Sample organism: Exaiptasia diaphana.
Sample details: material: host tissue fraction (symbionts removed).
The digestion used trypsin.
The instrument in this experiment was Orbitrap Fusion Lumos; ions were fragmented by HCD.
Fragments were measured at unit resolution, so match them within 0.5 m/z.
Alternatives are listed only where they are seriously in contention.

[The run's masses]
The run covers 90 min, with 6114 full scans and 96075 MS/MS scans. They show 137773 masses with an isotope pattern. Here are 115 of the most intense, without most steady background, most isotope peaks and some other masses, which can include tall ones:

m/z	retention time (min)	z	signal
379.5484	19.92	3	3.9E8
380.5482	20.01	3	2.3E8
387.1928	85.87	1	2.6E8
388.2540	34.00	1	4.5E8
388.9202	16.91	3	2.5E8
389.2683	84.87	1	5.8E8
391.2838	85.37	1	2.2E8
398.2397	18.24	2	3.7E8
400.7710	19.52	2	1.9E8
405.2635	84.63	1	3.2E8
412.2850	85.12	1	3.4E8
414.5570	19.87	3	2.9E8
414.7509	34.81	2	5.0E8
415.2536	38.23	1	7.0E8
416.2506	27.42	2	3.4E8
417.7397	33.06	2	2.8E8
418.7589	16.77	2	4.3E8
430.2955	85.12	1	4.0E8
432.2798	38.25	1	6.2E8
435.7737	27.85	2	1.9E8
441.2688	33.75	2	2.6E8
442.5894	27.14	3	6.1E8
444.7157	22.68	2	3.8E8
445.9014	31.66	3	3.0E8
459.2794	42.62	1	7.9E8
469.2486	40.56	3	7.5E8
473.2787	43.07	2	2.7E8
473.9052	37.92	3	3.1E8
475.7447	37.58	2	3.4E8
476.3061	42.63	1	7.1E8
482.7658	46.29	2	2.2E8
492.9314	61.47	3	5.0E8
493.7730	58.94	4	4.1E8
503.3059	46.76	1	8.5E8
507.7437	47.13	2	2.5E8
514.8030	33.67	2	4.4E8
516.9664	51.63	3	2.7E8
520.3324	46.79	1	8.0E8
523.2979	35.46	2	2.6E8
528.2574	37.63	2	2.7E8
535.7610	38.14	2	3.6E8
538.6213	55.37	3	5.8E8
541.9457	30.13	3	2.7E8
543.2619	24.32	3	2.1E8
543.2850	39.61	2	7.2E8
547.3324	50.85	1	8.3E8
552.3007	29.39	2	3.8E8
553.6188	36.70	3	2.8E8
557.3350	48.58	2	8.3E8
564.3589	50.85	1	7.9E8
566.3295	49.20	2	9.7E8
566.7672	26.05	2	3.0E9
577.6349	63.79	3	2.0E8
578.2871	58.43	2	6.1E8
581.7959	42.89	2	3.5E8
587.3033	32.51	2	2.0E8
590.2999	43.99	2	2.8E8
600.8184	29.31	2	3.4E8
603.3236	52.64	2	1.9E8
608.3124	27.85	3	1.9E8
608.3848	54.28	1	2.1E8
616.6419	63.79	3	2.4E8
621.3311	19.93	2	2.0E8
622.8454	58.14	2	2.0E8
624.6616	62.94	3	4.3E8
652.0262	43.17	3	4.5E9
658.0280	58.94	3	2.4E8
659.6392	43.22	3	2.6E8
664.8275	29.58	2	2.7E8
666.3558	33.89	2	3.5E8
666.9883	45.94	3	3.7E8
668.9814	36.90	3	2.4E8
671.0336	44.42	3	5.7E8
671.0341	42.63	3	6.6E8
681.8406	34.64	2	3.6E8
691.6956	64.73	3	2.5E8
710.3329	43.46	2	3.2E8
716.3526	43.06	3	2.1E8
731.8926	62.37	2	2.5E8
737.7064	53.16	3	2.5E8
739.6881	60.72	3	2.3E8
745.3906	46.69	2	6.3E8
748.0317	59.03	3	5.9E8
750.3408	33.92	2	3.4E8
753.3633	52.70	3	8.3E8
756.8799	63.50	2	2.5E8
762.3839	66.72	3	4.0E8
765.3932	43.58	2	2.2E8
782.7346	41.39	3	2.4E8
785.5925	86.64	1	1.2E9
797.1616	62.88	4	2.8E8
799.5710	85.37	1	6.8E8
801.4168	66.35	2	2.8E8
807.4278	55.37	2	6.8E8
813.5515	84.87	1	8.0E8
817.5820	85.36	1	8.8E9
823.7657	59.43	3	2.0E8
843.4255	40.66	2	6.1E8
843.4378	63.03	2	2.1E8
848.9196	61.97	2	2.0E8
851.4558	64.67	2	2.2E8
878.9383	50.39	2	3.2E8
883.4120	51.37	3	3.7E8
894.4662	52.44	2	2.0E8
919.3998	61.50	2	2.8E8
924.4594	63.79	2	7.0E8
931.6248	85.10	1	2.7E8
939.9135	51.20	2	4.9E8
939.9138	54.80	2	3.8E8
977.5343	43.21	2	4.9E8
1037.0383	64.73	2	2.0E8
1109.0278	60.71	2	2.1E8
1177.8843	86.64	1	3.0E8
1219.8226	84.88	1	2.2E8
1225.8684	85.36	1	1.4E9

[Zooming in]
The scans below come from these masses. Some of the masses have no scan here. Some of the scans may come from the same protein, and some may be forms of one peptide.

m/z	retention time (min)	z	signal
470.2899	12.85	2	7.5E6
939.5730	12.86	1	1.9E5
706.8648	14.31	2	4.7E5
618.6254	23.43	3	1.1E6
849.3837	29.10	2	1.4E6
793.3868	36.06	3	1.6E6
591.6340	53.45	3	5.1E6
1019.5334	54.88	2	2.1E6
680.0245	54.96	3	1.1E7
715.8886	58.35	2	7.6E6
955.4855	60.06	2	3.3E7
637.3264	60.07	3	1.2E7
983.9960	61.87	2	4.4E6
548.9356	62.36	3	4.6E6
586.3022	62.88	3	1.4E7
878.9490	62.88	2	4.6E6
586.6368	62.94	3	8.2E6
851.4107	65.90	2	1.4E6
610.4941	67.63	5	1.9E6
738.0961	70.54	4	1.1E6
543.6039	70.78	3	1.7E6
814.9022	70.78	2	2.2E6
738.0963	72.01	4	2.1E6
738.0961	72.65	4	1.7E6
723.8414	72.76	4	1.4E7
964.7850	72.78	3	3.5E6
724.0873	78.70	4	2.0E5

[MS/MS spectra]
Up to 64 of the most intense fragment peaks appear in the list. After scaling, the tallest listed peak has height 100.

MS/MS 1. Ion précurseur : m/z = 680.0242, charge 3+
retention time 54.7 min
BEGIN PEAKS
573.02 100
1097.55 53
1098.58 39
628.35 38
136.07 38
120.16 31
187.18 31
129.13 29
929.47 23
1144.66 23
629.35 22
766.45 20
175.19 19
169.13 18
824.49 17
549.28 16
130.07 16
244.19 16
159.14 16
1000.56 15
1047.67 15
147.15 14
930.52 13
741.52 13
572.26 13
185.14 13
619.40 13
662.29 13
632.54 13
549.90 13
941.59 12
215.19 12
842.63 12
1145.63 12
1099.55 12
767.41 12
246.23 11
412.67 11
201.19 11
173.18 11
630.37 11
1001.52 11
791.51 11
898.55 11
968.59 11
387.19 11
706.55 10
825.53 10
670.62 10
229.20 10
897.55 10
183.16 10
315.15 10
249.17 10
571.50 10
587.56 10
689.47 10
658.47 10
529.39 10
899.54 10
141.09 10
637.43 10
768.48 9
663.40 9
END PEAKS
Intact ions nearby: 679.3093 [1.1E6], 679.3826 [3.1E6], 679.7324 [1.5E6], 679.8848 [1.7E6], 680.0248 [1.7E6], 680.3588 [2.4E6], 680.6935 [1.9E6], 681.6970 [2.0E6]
Candidate: KITDAVITVPAYFNDSQR
Confidence: 0.99
Other candidates: none found
Marked peaks: Imm-F = 120.16, Imm-Y = 136.07, y1 = 175.19, b5 = 529.39, y9(2+) = 549.28, y5 = 619.40, b6 = 628.35, b7 = 741.52, y6 = 766.45, b8 = 842.63, y7 = 929.47, y7 13C = 930.52, b9 = 941.59, y8 = 1000.56, y8 13C = 1001.52, y9 = 1097.55, y9 13C = 1098.58

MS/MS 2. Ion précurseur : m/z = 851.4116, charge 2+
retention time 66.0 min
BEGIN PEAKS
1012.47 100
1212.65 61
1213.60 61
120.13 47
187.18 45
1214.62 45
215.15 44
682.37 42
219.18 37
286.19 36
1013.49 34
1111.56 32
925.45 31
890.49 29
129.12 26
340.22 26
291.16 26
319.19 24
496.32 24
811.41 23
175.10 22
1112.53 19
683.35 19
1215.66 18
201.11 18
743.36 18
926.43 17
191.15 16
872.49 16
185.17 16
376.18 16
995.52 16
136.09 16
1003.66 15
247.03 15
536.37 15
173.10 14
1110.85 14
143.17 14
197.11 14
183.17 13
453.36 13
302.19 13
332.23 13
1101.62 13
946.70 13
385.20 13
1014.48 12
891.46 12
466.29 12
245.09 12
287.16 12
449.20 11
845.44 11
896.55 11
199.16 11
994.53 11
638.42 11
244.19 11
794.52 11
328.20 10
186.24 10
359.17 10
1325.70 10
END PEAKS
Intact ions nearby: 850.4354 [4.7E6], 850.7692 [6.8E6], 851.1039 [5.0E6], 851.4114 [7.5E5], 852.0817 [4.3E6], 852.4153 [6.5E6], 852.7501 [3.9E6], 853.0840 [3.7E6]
Candidate: no peptide assigned

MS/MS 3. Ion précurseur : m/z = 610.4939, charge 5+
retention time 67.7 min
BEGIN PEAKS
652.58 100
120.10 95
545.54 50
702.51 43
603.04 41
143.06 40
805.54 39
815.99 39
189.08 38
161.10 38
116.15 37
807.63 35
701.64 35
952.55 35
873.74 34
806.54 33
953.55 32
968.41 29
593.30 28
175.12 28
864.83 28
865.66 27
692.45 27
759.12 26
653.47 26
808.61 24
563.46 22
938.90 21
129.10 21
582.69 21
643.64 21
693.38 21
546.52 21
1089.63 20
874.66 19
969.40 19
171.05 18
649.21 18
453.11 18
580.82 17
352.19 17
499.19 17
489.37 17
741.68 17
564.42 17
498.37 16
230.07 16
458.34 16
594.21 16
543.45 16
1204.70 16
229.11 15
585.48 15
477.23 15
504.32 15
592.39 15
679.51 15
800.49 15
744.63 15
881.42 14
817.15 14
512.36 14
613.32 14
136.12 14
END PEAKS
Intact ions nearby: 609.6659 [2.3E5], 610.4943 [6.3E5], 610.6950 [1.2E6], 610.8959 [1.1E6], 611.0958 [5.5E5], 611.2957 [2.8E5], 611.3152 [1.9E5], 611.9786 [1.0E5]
Candidate: STSGNTHLGGEDFDNNVVDHFIELFKR
Confidence: 0.99
Other candidates: none found
Marked peaks: Imm-F = 120.10, a2 = 161.10, b2-H2O = 171.05, y1 = 175.12, b2 = 189.08, y8(2+) = 545.54, y4 = 563.46, y9(2+) = 603.04, b13(2+) or y10(2+) = 652.58, y5 = 692.45, y12(2+) = 759.12, y6 = 805.54, y13(2+) = 815.99, y14(2+) or b17(2+) = 873.74, y7 = 952.55, y8 = 1089.63, y9 = 1204.70

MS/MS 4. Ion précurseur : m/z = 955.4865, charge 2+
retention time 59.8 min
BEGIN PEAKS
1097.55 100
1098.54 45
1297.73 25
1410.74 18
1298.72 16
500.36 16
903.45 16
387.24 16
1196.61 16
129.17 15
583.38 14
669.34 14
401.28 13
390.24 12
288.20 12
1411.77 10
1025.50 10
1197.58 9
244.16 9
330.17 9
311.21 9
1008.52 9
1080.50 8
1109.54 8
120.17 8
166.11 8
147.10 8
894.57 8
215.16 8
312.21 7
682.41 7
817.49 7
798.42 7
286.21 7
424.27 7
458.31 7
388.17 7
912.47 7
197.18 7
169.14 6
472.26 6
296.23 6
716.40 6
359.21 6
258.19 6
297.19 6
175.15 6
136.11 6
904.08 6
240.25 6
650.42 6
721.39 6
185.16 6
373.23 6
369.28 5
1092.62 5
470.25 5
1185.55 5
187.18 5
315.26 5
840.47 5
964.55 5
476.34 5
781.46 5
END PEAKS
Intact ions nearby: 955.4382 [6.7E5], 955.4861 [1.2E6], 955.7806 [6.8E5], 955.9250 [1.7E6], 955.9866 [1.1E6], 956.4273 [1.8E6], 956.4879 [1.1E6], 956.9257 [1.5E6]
Compared with scan 1, the neutral mass is about 128.09 Da lighter. Shared peaks include that scan's y1 and y9. Shifted by that mass: that scan's b5 to 401.28 (b4 here), b6 to 500.36 (b5 here).
Candidate: ITDAVITVPAYFNDSQR
Confidence: 0.99
Other candidates: none found
Marked peaks: Imm-F = 120.17, Imm-Y = 136.11, y1 = 175.15, a2 = 187.18, b2-H2O = 197.18, b2 = 215.16, y2-NH3 = 286.21, b3 = 330.17, y3 = 390.24, b4 = 401.28, a5 = 472.26, b5 = 500.36, y7-NH3 = 912.47, b10-NH3 = 964.55, y9-NH3 = 1080.50, y9 = 1097.55, y9 13C = 1098.54, y10 = 1196.61, y10 13C = 1197.58, y11 = 1297.73, y11 13C = 1298.72, y12 = 1410.74, y12 13C = 1411.77

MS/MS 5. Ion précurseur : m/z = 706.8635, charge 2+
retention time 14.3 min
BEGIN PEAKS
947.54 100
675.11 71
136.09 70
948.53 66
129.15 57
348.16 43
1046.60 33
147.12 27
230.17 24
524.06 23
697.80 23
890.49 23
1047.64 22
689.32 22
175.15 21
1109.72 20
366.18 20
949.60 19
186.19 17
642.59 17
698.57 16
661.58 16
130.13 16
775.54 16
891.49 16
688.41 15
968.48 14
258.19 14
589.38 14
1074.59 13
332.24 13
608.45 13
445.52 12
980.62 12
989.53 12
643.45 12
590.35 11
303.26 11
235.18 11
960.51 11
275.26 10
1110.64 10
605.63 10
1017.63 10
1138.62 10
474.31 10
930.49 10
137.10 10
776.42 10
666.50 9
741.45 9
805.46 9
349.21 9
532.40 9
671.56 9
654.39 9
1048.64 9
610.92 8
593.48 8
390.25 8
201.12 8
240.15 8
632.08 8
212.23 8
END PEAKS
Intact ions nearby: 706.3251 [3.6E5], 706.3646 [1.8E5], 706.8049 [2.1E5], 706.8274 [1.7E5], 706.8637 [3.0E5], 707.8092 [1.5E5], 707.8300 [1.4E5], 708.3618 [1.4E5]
Candidate: M[Oxidation]RETAEAYLGKK
Confidence: 0.99
Other candidates: none found
Marked peaks: y1-H2O = 129.15, Imm-Y = 136.09, y1 = 147.12, y2-NH3 = 258.19, y2 = 275.26, y3 = 332.24, y4 = 445.52, y5 = 608.45, prec-H2O(2+) = 697.80, b7 = 805.46, b8 = 968.48, y9 = 980.62, y10 = 1109.72, y10 13C = 1110.64, b10 = 1138.62

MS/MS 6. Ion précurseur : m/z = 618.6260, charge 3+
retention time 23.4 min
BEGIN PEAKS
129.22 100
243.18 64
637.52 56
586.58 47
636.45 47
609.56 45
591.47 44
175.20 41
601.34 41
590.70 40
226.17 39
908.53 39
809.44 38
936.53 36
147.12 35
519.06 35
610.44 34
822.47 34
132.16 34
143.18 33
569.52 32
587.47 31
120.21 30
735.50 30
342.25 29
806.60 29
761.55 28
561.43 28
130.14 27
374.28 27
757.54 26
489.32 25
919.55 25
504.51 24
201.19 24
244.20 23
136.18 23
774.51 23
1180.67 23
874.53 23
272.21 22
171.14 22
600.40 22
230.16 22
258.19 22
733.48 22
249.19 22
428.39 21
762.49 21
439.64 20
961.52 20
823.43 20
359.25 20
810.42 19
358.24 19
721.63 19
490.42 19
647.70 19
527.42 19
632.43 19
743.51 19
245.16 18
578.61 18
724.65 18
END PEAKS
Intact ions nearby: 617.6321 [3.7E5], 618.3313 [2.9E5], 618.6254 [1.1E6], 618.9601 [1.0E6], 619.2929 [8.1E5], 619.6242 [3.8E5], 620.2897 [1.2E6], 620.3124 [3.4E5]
Candidate: NQVAM[Oxidation]NPM[Oxidation]NSVFDAKR
Confidence: 0.99
Other candidates: none found
Marked peaks: Imm-F = 120.21, y1 = 175.20, b2-NH3 = 226.17, b2 = 243.18, b3 = 342.25, y3 = 374.28, y4 = 489.32, y10(2+) = 590.70, y5 = 636.45, y12(2+) = 721.63, y6 = 735.50, y14(2+) = 806.60, y7 = 822.47, y7 13C = 823.43, y8-NH3 = 919.55, y8 = 936.53, y10 = 1180.67

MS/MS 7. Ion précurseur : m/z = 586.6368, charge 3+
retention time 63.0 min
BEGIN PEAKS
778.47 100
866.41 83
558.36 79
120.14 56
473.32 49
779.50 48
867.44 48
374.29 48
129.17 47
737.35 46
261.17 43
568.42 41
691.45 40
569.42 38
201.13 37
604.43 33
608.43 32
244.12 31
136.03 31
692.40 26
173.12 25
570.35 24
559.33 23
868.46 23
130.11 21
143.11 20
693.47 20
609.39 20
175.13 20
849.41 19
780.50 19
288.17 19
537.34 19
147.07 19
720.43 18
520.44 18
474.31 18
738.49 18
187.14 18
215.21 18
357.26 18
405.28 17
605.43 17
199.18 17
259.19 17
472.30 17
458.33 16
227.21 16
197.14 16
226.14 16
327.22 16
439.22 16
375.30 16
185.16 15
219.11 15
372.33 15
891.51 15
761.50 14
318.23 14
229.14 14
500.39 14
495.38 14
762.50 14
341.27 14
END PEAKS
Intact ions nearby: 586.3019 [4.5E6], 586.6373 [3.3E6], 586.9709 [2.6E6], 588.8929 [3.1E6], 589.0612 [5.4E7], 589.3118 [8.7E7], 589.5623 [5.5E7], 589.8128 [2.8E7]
Candidate: KNFFAEEISSMVLNK with an M+1 precursor
Confidence: 0.99
Other candidates: none found
Marked peaks: Imm-F = 120.14, y1-H2O = 129.17, y1 = 147.07, a2 = 215.21, b2-NH3 = 226.14, y2 = 261.17, y3-NH3 = 357.26, y3 = 374.29, y3 13C = 375.30, y4 = 473.32, y4 13C = 474.31, b4 = 537.34, b10-H2O(2+) = 568.42, y5 = 604.43, y5 13C = 605.43, b5 = 608.43, y6 = 691.45, b6 = 737.35, b6 13C = 738.49, y7 = 778.47, y7 13C = 779.50, b7 = 866.41, b7 13C = 867.44, y8 = 891.51

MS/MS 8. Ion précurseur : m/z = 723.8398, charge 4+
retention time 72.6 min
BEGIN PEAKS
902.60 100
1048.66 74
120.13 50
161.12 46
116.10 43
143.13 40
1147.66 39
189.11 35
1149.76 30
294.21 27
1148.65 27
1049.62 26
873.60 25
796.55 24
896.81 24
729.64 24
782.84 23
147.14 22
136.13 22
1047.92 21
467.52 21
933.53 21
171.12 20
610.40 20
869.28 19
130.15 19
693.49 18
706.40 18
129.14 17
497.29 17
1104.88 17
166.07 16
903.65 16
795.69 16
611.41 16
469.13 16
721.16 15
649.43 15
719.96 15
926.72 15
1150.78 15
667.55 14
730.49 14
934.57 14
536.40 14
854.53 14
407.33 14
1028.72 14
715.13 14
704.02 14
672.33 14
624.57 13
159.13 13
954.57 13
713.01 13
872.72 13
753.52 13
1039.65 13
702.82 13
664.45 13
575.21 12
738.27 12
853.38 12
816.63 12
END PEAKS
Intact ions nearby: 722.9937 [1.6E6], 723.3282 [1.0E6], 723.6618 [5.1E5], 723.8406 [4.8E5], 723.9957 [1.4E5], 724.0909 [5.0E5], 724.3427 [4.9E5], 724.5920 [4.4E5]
Compared with scan 3, this peptide measures about 156.10 Da lighter. Shared peaks include that scan's b2. Moved by the same mass: scan 3's y4 to 407.33 (y3 here), y5 to 536.40 (y4 here), y6 to 649.43 (y5 here), y7 to 796.55 (y6 here), y8 to 933.53 (y7 here).
Candidate: STSGNTHLGGEDFDNNVVDHFIELFK
Confidence: 0.99
Other candidates: none found
Marked peaks: Imm-F = 120.13, y1-H2O = 129.14, y1-NH3 = 130.15, y1 = 147.14, a2 = 161.12, b2-H2O = 171.12, b2 = 189.11, y2 = 294.21, y3 = 407.33, y7(2+) = 467.52, y4 = 536.40, y5 = 649.43, y13(2+) = 795.69, y6 = 796.55, y14(2+) = 869.28, b17(2+) = 873.60, y15(2+) = 926.72, y7 = 933.53, y7 13C = 934.57, y18(2+) = 1047.92, y8 = 1048.66, y8 13C = 1049.62, y19(2+) = 1104.88, y9 = 1147.66, y9 13C = 1148.65

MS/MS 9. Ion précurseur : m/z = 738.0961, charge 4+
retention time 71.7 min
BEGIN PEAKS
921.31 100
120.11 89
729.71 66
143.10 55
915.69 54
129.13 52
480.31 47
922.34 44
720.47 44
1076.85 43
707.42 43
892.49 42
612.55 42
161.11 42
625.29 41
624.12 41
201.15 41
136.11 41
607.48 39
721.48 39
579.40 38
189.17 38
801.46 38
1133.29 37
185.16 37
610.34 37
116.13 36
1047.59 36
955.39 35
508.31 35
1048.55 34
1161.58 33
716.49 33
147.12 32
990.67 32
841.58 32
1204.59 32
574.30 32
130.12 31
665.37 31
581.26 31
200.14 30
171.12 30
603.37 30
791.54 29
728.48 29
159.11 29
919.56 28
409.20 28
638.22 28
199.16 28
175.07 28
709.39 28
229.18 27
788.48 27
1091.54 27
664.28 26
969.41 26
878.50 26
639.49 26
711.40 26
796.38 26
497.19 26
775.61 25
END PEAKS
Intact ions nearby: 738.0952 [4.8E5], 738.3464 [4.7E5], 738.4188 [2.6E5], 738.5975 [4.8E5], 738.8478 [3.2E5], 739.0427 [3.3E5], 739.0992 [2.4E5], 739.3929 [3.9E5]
Candidate: unassigned

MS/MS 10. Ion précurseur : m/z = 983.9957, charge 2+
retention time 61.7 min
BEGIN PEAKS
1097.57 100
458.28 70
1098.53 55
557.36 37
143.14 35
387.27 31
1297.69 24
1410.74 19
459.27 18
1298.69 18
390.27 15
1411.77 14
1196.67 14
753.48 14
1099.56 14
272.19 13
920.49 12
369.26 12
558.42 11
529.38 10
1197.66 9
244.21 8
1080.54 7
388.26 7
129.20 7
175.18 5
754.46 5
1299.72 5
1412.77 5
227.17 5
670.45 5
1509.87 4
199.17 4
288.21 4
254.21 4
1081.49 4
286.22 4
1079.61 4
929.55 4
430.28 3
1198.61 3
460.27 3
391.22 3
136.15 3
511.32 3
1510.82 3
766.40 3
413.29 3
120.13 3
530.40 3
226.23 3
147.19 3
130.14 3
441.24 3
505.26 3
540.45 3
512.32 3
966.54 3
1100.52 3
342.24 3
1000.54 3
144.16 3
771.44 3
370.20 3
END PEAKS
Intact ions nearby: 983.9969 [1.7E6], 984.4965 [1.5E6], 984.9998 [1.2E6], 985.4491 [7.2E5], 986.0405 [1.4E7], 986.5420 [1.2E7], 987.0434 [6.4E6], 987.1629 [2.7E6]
Against scan 4, the neutral mass is about 57.02 Da heavier. Recurring here: that scan's y1, y3, y9, y10, y11 and y12. Shifted by that mass: that scan's b2 to 272.19, b3 to 387.27, b4 to 458.28, b5 to 557.36.
Candidate: [Carbamidomethyl]-ITDAVITVPAYFNDSQR
Confidence: 0.70
Other candidates: something else (prob. 0.30)
Marked peaks: Imm-F = 120.13, Imm-Y = 136.15, a1 = 143.14, y1 = 175.18, a2 = 244.21, b2-H2O = 254.21, b2 = 272.19, y2-NH3 = 286.22, b3-H2O = 369.26, b3 = 387.27, b3 13C = 388.26, y3 = 390.27, y3 13C = 391.22, a4 = 430.28, b4-NH3 = 441.24, b4 = 458.28, b4 13C = 459.27, y4 = 505.26, a5 = 529.38, b5 = 557.36, b5 13C = 558.42, b6 = 670.45, b7-H2O = 753.48, y6 = 766.40, b7 = 771.44, y7 = 929.55, y8 = 1000.54, y9-H2O = 1079.61, y9-NH3 = 1080.54, y9-NH3 13C = 1081.49, y9 = 1097.57, y9 13C = 1098.53, y10 = 1196.67, y10 13C = 1197.66, y11 = 1297.69, y11 13C = 1298.69, y12 = 1410.74, y12 13C = 1411.77, y13 = 1509.87, y13 13C = 1510.82

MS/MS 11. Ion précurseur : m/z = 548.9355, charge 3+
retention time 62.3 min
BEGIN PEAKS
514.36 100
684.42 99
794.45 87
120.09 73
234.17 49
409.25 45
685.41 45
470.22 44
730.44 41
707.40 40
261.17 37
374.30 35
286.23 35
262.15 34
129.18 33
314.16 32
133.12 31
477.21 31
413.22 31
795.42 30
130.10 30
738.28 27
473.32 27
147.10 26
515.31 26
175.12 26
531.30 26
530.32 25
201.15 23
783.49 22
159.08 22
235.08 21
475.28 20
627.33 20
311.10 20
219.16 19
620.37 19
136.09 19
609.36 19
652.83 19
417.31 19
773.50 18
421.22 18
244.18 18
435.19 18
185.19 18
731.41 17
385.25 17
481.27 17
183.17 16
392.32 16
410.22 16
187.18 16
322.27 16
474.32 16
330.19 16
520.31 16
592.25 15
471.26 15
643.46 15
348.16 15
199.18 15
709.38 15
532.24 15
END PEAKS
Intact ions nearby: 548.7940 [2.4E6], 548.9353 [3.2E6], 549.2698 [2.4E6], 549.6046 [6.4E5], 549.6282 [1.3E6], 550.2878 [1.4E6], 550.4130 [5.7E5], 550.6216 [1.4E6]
Candidate: NFFAEEISSM[Oxidation]VLNK
Confidence: 0.99
Other candidates: none found
Marked peaks: Imm-F = 120.09, y1-H2O = 129.18, y1 = 147.10, a2 = 234.17, b2-H2O or y2-NH3 = 244.18, y2 = 261.17, y3 = 374.30, b3 = 409.25, b3 13C = 410.22, y4 = 473.32, b5-NH3 = 592.25, b5 = 609.36, y5 = 620.37, b11-H2O(2+) = 627.33, y6 = 707.40, b6 = 738.28, y7 = 794.45, y7 13C = 795.42

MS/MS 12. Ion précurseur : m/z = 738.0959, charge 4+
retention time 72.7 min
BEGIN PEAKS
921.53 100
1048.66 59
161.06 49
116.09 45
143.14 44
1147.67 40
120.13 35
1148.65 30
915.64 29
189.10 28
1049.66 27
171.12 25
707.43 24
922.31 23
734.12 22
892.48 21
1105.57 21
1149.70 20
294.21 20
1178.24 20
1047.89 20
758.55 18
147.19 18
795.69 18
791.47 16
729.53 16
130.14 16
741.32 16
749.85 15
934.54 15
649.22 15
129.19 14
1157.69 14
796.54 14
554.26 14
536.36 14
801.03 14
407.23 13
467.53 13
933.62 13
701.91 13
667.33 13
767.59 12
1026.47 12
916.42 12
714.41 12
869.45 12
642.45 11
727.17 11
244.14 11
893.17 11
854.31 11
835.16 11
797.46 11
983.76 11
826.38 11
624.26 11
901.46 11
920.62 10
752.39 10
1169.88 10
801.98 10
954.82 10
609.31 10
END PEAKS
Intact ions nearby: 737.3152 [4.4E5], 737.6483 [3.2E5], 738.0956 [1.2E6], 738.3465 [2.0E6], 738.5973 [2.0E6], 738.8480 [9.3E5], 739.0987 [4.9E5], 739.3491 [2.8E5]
Candidate: STSGNTH[Carbamidomethyl]LGGEDFDNNVVDHFIELFK
Confidence: 0.30
Other candidates: STSGNTHLGGED[Carbamidomethyl]FDNNVVDHFIELFK (prob. 0.25); STSGNTHLGGEDFD[Carbamidomethyl]NNVVDHFIELFK (prob. 0.10); STSGNTHLGGE[Carbamidomethyl]DFDNNVVDHFIELFK (prob. 0.10); something else (prob. 0.25)
The doubt is over which residue is modified.
Marked peaks under the best match: Imm-F = 120.13, y1-H2O = 129.19, y1-NH3 = 130.14, y1 = 147.19, a2 = 161.06, b2-H2O = 171.12, b2 = 189.10, y2 = 294.21, y3 = 407.23, y7(2+) = 467.53, y4 = 536.36, b14-H2O(2+) = 729.53, y13(2+) or b15(2+) = 795.69, y6 = 796.54, y24(3+) = 921.53, y7 = 933.62, y18(2+) = 1047.89, y8 = 1048.66, y8 13C = 1049.66, y9 = 1147.67, y9 13C = 1148.65

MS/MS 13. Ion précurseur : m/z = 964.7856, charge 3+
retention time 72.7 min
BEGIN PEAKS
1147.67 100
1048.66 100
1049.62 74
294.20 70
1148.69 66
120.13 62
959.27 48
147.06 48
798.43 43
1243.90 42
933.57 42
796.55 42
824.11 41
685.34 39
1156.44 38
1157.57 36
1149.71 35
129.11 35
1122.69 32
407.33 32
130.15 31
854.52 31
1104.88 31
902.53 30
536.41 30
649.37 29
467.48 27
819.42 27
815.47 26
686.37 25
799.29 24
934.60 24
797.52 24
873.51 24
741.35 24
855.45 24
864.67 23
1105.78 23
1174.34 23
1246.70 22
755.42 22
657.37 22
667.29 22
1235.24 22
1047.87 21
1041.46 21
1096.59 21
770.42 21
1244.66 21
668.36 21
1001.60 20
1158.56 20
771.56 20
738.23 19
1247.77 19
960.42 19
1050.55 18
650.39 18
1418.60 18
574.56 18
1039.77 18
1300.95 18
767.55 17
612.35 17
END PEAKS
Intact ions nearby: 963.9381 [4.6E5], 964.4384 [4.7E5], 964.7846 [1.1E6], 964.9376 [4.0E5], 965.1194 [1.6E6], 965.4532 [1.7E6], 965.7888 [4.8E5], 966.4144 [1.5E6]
Same neutral mass as scan 8, at another charge and at about the same time. The peaks in common include that scan's y5, y6, y7, y7(2+), y8, y9, y18(2+) and y19(2+).
Candidate: STSGNTHLGGEDFDNNVVDHFIELFK
Confidence: 0.99
Other candidates: none found
Marked peaks: Imm-F = 120.13, y1-H2O = 129.11, y1 = 147.06, y2 = 294.20, y3 = 407.33, y7(2+) = 467.48, y4 = 536.41, y9(2+) = 574.56, y5 = 649.37, a7 = 657.37, b7-H2O = 667.29, b7 = 685.34, y12(2+) = 738.23, a8 = 770.42, y6 = 796.55, y6 13C = 797.52, b8 = 798.43, b8 13C = 799.29, b16(2+) = 824.11, y22(3+) = 854.52, b17(2+) or y23(3+) = 873.51, y24(3+) = 902.53, y7 = 933.57, y7 13C = 934.60, b11 = 1041.46, y18(2+) = 1047.87, y8 = 1048.66, y8 13C = 1049.62, y19(2+) = 1104.88, b21(2+) = 1122.69, y9 = 1147.67, y9 13C = 1148.69, b12 = 1156.44, b23(2+) = 1243.90, y10 = 1246.70, y10 13C = 1247.77, b14 = 1418.60

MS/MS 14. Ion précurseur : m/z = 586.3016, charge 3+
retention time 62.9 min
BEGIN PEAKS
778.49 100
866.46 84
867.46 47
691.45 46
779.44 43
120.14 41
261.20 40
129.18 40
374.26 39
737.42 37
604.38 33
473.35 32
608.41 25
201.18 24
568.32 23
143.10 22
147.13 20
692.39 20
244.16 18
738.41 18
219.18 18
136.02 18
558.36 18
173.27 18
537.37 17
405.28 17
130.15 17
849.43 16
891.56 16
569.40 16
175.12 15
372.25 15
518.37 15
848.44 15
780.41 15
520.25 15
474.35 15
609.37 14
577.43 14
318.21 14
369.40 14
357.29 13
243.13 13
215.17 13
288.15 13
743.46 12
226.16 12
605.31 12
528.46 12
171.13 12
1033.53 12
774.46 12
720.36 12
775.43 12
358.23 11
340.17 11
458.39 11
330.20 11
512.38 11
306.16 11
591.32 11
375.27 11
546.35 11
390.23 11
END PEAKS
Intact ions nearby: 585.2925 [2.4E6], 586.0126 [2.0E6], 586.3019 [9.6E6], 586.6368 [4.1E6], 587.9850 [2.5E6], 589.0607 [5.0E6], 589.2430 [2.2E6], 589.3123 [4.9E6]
Compared with scan 11, this peptide measures about 112.10 Da heavier. The peaks in common include scan 11's y1, y2, y3 and y4.
Candidate: KNFFAEEISSMVLNK
Confidence: 0.99
Other candidates: none found
Marked peaks: Imm-F = 120.14, y1-H2O = 129.18, y1 = 147.13, a2 = 215.17, b2-NH3 = 226.16, b2 or y2-H2O = 243.13, y2-NH3 = 244.16, y2 = 261.20, y3-NH3 = 357.29, b6(2+) = 369.40, b3-H2O = 372.25, y3 = 374.26, y3 13C = 375.27, b3 = 390.23, y4 = 473.35, b4 = 537.37, b10-H2O(2+) = 568.32, b10(2+) = 577.43, b5-NH3 = 591.32, y5 = 604.38, y5 13C = 605.31, b5 = 608.41, y6 = 691.45, b6-NH3 = 720.36, b6 = 737.42, b6 13C = 738.41, y7 = 778.49, y7 13C = 779.44, b7-H2O = 848.44, b7 = 866.46, b7 13C = 867.46, y8 = 891.56

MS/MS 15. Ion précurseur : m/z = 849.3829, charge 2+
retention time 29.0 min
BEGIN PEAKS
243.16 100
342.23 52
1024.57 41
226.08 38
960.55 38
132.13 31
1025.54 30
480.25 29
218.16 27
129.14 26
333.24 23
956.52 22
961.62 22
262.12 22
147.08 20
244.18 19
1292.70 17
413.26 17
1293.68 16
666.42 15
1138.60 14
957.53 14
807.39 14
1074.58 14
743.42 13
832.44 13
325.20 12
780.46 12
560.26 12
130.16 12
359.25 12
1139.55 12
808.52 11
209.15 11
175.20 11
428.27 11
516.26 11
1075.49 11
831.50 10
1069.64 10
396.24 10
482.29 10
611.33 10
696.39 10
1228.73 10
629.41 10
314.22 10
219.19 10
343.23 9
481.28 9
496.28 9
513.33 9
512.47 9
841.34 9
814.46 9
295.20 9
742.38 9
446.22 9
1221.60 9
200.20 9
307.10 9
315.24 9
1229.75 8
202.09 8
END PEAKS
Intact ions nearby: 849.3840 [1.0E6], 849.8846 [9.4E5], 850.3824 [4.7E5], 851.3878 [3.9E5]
Compared with scan 6, this peptide measures about 156.10 Da lighter. Shared peaks include that scan's b2 and b3. Moved by the same mass: that scan's y3 to 218.16 (y2 here), y4 to 333.24 (y3 here), y5 to 480.25 (y4 here), y7 to 666.42 (y6 here), y8 to 780.46 (y7 here).
Candidate: NQVAM[Oxidation]NPM[Oxidation]NSVFDAK
Confidence: 0.99
Other candidates: none found
Marked peaks: y1-H2O = 129.14, y1 = 147.08, y2-H2O = 200.20, y2 = 218.16, b2-NH3 = 226.08, b2 = 243.16, a3 = 314.22, b3-NH3 = 325.20, y3 = 333.24, b3 = 342.23, b4-NH3 = 396.24, b4 = 413.26, y4 = 480.25, y4 13C = 481.28, b5 = 560.26, y6 = 666.42, a7 = 743.42, y7 = 780.46, y9 = 1024.57, y9 13C = 1025.54, y10 = 1138.60, y10 13C = 1139.55

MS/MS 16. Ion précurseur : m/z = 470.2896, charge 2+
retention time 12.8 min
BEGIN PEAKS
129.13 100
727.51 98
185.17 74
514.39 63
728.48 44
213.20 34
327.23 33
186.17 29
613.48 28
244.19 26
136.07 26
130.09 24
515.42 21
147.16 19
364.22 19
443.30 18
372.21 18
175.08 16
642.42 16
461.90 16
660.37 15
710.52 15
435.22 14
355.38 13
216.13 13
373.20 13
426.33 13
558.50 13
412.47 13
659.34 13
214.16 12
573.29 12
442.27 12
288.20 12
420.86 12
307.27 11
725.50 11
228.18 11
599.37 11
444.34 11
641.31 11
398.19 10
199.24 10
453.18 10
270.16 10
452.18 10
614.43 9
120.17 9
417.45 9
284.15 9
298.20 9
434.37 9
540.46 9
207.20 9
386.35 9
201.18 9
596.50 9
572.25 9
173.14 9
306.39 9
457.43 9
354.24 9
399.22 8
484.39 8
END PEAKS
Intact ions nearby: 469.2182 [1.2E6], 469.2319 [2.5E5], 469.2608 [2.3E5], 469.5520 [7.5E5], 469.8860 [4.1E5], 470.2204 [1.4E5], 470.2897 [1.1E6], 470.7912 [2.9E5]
Candidate: VINVGGRPK
Confidence: 0.99
Other candidates: none found
Marked peaks: y1-H2O = 129.13, y1 = 147.16, a2 = 185.17, b2 = 213.20, y2 = 244.19, y6(2+) = 307.27, b3 = 327.23, b4 = 426.33, y4 = 457.43, y5 = 514.39, y5 13C = 515.42, y6 = 613.48, y6 13C = 614.43, y7 = 727.51, y7 13C = 728.48

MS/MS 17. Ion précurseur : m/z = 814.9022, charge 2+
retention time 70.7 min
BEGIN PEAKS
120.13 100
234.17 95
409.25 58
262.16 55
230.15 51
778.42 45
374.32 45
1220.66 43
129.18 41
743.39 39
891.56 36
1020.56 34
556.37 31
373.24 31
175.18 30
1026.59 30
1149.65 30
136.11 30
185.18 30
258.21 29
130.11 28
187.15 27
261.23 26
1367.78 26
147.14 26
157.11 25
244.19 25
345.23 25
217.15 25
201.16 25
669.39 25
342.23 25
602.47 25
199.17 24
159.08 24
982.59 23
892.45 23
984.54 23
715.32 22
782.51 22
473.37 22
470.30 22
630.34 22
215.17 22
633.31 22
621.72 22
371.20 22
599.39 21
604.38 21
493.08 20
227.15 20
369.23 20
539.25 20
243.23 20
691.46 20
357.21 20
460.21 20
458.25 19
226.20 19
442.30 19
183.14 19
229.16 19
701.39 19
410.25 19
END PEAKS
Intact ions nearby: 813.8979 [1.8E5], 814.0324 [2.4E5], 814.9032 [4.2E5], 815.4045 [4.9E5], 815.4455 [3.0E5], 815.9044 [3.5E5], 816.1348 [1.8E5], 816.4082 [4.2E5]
Compared with scan 11, the neutral mass is about 15.99 Da lighter. The peaks in common include that scan's b3, y1, y2, y3 and y4. Moved by the same mass: scan 11's y5 to 604.38, y6 to 691.46, y7 to 778.42.
Candidate: NFFAEEISSMVLNK
Confidence: 0.99
Other candidates: none found
Marked peaks: Imm-F = 120.13, y1-H2O = 129.18, y1 = 147.14, a2 = 234.17, y2-H2O = 243.23, b2-H2O or y2-NH3 = 244.19, y2 = 261.23, b2 = 262.16, y3-NH3 = 357.21, y3 = 374.32, b3 = 409.25, b3 13C = 410.25, y4 = 473.37, y5 = 604.38, y6 = 691.46, y7 = 778.42, y8 = 891.56, y8 13C = 892.45, y9 = 1020.56, y10 = 1149.65, y11 = 1220.66, y12 = 1367.78

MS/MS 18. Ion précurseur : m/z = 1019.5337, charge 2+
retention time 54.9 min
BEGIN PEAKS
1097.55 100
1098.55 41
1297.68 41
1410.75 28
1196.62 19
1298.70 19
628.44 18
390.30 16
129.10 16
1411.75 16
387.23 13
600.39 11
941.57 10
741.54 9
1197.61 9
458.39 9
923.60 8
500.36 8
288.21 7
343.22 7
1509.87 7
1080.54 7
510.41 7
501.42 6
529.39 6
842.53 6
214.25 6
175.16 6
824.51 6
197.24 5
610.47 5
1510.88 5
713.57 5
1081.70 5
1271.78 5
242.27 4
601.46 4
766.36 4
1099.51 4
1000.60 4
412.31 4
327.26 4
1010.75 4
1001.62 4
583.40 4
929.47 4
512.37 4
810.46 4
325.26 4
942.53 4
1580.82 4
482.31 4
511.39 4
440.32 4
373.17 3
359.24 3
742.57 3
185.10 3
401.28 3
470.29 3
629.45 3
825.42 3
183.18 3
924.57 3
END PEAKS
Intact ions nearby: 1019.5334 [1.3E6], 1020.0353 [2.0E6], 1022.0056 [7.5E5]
Same neutral mass as scan 1, in a different charge state and at about the same time. Recurring here: scan 1's b7, b8, b9, y1, y6, y7, y8 and y9.
Candidate: KITDAVITVPAYFNDSQR
Confidence: 0.99
Other candidates: none found
Marked peaks: y1 = 175.16, a2 = 214.25, b2 = 242.27, b3-H2O = 325.26, b3 = 343.22, y3-NH3 = 373.17, y3 = 390.30, b4-H2O = 440.32, b4 = 458.39, b5-NH3 = 512.37, b5 = 529.39, a6 = 600.39, b6-H2O = 610.47, b6 = 628.44, b6 13C = 629.45, a7 = 713.57, b7 = 741.54, b7 13C = 742.57, y6 = 766.36, b8-H2O = 824.51, b8-H2O 13C = 825.42, b8 = 842.53, b9-H2O = 923.60, y7 = 929.47, b9 = 941.57, b9 13C = 942.53, y8 = 1000.60, y9-NH3 = 1080.54, y9 = 1097.55, y9 13C = 1098.55, y10 = 1196.62, y10 13C = 1197.61, y11 = 1297.68, y11 13C = 1298.70, y12 = 1410.75, y12 13C = 1411.75, y13 = 1509.87, y13 13C = 1510.88, y14 = 1580.82

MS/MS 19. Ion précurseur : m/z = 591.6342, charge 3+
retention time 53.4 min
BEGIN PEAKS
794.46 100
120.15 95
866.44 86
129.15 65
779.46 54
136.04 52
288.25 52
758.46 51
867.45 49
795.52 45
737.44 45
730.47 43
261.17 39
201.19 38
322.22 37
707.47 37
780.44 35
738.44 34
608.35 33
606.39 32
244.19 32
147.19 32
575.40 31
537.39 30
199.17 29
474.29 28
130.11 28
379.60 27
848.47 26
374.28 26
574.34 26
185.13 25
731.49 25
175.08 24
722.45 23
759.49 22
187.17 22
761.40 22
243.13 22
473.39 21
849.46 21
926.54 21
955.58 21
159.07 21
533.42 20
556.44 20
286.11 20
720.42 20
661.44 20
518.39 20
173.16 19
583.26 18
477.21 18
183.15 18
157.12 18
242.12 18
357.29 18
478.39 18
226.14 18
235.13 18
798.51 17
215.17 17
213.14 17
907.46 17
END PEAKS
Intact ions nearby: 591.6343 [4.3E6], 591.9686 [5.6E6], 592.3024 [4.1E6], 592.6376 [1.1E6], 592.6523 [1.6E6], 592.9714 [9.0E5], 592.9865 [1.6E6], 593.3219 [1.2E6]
Against scan 14, the neutral mass is about 16.00 Da heavier. Recurring here: that scan's b4, b5, b6, b7, y1, y2, y3 and y4. Shifted by that mass: scan 14's y6 to 707.47, y7 to 794.46, y8 to 907.46.
Candidate: KNFFAEEISSM[Oxidation]VLNK
Confidence: 0.99
Other candidates: none found
Marked peaks: Imm-F = 120.15, y1-H2O = 129.15, y1 = 147.19, a2 = 215.17, b2-NH3 = 226.14, b2 or y2-H2O = 243.13, y2 = 261.17, y3-NH3 = 357.29, y3 = 374.28, y4 = 473.39, b4 = 537.39, y10(2+) = 583.26, b5 = 608.35, y6 = 707.47, b6-NH3 = 720.42, b6 = 737.44, y7 = 794.46, y7 13C = 795.52, b7-H2O = 848.47, b7 = 866.44, b7 13C = 867.45, y8 = 907.46

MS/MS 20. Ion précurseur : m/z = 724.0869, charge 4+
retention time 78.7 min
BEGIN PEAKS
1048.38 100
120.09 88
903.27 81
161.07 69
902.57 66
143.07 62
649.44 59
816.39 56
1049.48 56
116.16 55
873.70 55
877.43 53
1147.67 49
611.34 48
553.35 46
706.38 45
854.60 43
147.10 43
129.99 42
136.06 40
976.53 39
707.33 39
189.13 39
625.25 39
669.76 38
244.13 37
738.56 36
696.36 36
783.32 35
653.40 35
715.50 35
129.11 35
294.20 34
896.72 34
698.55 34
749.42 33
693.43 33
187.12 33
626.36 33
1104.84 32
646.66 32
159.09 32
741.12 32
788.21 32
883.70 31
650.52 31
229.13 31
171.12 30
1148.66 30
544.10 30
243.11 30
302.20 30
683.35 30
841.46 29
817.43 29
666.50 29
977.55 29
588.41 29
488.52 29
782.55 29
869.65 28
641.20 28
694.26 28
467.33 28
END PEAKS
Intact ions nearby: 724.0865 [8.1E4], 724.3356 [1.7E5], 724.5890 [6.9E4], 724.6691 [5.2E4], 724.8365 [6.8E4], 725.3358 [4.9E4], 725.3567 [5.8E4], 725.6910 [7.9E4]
Candidate: STSGNTHLGGEDFDN[Deamidated]NVVDHFIELFK
Confidence: 0.50
Other candidates: STSGNTHLGGEDFDNN[Deamidated]VVDHFIELFK (prob. 0.35); something else (prob. 0.15)
The doubt is over which residue is modified.
Marked peaks under the best match: Imm-F = 120.09, y1-H2O = 129.11, y1 = 147.10, a2 = 161.07, b2-H2O = 171.12, b2 = 189.13, y2 = 294.20, y7(2+) = 467.33, y5 = 649.44, y5 13C = 650.52, y14(2+) = 869.65, y23(3+) or b17(2+) = 873.70, y18(2+) or y8 = 1048.38, y9 = 1147.67, y9 13C = 1148.66

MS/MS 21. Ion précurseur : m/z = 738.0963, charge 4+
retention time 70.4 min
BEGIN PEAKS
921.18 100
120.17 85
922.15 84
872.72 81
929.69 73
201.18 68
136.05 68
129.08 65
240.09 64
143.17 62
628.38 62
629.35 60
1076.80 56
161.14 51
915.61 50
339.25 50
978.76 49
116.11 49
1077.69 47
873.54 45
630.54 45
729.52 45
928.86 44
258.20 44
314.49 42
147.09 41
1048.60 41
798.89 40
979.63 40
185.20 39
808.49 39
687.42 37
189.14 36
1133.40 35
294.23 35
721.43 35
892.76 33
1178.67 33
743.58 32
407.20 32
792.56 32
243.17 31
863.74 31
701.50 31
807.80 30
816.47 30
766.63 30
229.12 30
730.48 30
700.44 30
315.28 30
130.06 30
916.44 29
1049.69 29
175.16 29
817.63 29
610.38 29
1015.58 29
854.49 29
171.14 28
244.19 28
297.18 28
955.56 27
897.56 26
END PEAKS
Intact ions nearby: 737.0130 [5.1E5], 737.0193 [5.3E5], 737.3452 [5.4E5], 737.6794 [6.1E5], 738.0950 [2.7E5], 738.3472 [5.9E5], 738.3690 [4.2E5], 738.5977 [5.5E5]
Candidate: unknown

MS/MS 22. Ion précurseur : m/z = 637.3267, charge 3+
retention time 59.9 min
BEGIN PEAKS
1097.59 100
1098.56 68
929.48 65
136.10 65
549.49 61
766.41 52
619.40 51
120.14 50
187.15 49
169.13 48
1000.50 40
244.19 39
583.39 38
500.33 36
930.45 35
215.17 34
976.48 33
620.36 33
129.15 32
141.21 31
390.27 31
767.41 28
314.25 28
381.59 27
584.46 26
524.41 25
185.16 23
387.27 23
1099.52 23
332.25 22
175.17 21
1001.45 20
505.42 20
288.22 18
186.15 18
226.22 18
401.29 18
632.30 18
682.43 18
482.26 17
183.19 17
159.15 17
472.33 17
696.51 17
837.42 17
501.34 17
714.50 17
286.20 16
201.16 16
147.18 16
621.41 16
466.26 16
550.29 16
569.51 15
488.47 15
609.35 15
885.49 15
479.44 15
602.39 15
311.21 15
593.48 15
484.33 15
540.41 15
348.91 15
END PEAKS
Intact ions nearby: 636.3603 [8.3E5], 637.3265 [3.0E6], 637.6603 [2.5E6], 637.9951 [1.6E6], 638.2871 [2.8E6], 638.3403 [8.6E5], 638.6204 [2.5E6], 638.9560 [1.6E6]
Same neutral mass as scan 4, in a different charge state and at about the same time. The peaks in common include that scan's b2, b4, b5, y1, y3 and y9.
Candidate: ITDAVITVPAYFNDSQR
Confidence: 0.99
Other candidates: none found
Marked peaks: Imm-F = 120.14, Imm-Y = 136.10, y1 = 175.17, a2 = 187.15, b2 = 215.17, y2-NH3 = 286.20, y3 = 390.27, b4 = 401.29, a5 = 472.33, b5-H2O or b10-H2O(2+) = 482.26, b5 = 500.33, y4 = 505.42, y9-H2O(2+) = 540.41, y9(2+) = 549.49, y5 = 619.40, b7-H2O = 696.51, b7 = 714.50, y6 = 766.41, y6 13C = 767.41, y7 = 929.48, y7 13C = 930.45, y8 = 1000.50, y8 13C = 1001.45, y9 = 1097.59, y9 13C = 1098.56

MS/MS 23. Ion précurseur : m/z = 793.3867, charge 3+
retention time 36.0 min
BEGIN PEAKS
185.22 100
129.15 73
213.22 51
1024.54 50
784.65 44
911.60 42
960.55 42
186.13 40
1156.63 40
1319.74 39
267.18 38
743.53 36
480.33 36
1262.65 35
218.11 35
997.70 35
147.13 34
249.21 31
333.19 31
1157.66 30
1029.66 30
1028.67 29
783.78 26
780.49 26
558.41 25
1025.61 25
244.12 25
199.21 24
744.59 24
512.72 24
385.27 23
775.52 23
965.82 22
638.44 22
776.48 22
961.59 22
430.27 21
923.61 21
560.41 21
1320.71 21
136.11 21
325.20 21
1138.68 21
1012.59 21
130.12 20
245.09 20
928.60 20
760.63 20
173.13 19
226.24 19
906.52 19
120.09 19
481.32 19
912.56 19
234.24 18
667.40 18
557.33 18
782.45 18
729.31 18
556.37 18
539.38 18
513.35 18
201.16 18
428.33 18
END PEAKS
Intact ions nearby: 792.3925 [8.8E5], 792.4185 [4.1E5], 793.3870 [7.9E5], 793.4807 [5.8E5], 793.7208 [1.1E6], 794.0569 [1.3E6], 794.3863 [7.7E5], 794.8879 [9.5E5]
Relative to scan 15, the neutral mass is about 680.39 Da heavier. Recurring here: scan 15's y1, y2, y3, y4, y7, y9 and y10. Moved by the same mass: that scan's b2 to 923.61 (b9 here).
Candidate: LVGDPAKNQVAM[Oxidation]NPM[Oxidation]NSVFDAK
Confidence: 0.90
Other candidates: none found
Marked peaks: Imm-F = 120.09, y1-H2O = 129.15, y1 = 147.13, a2 = 185.22, y2-NH3 = 201.16, b2 = 213.22, y2 = 218.11, y3 = 333.19, b4 = 385.27, y4 = 480.33, y7 = 780.49, b9-NH3 = 906.52, b9 = 923.61, y18(2+) = 997.70, y9 = 1024.54, y9 13C = 1025.61, y10 = 1138.68

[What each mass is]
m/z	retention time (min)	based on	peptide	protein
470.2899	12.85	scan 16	VINVGGRPK	Heat shock protein 70 (A0A913Y9W6)
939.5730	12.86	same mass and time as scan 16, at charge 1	VINVGGRPK	Heat shock protein 70 (A0A913Y9W6)
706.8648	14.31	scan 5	M[Oxidation]RETAEAYLGKK	Heat shock protein 70 (A0A913Y9W6)
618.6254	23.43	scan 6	NQVAM[Oxidation]NPM[Oxidation]NSVFDAKR	Heat shock protein 70 (A0A913Y9W6)
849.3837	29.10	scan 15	NQVAM[Oxidation]NPM[Oxidation]NSVFDAK	Heat shock protein 70 (A0A913Y9W6)
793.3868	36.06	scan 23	LVGDPAKNQVAM[Oxidation]NPM[Oxidation]NSVFDAK	Heat shock protein 70 (A0A913Y9W6)
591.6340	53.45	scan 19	KNFFAEEISSM[Oxidation]VLNK	Heat shock protein 70 (A0A913Y9W6)
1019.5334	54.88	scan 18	KITDAVITVPAYFNDSQR	Heat shock protein 70 (A0A913Y9W6)
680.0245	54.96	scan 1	KITDAVITVPAYFNDSQR	Heat shock protein 70 (A0A913Y9W6)
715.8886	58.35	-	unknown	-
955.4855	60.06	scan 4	ITDAVITVPAYFNDSQR	Heat shock protein 70 (A0A913Y9W6)
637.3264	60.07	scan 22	ITDAVITVPAYFNDSQR	Heat shock protein 70 (A0A913Y9W6)
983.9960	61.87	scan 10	[Carbamidomethyl]-ITDAVITVPAYFNDSQR (uncertain)	Heat shock protein 70 (A0A913Y9W6), if the peptide is right
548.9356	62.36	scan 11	NFFAEEISSM[Oxidation]VLNK	Heat shock protein 70 (A0A913Y9W6)
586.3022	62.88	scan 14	KNFFAEEISSMVLNK	Heat shock protein 70 (A0A913Y9W6)
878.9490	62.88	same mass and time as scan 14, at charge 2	KNFFAEEISSMVLNK	Heat shock protein 70 (A0A913Y9W6)
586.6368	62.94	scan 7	KNFFAEEISSMVLNK with an M+1 precursor	Heat shock protein 70 (A0A913Y9W6)
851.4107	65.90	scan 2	unknown	-
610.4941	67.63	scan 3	STSGNTHLGGEDFDNNVVDHFIELFKR	Heat shock protein 70 (A0A913Y9W6)
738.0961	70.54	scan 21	unknown	-
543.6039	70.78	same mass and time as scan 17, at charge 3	NFFAEEISSMVLNK	Heat shock protein 70 (A0A913Y9W6)
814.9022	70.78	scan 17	NFFAEEISSMVLNK	Heat shock protein 70 (A0A913Y9W6)
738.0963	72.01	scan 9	unknown	-
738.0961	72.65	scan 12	STSGNTH[Carbamidomethyl]LGGEDFDNNVVDHFIELFK (only a guess)	Heat shock protein 70 (A0A913Y9W6), if the peptide is right
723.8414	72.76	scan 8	STSGNTHLGGEDFDNNVVDHFIELFK	Heat shock protein 70 (A0A913Y9W6)
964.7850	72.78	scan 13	STSGNTHLGGEDFDNNVVDHFIELFK	Heat shock protein 70 (A0A913Y9W6)
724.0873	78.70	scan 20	STSGNTHLGGEDFDN[Deamidated]NVVDHFIELFK (site uncertain)	Heat shock protein 70 (A0A913Y9W6)

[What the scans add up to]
- Scans 1, 3, 4, 5, 6, 7, 8, 11, 13, 14, 15, 16, 17, 18, 19, 20, 22 and 23: 11 peptides of Heat shock protein 70 (A0A913Y9W6). These scans cover residues 50-72, 94-102, 112-155 and 221-247 of its 649 residues. Scans 10 and 12 may belong here too.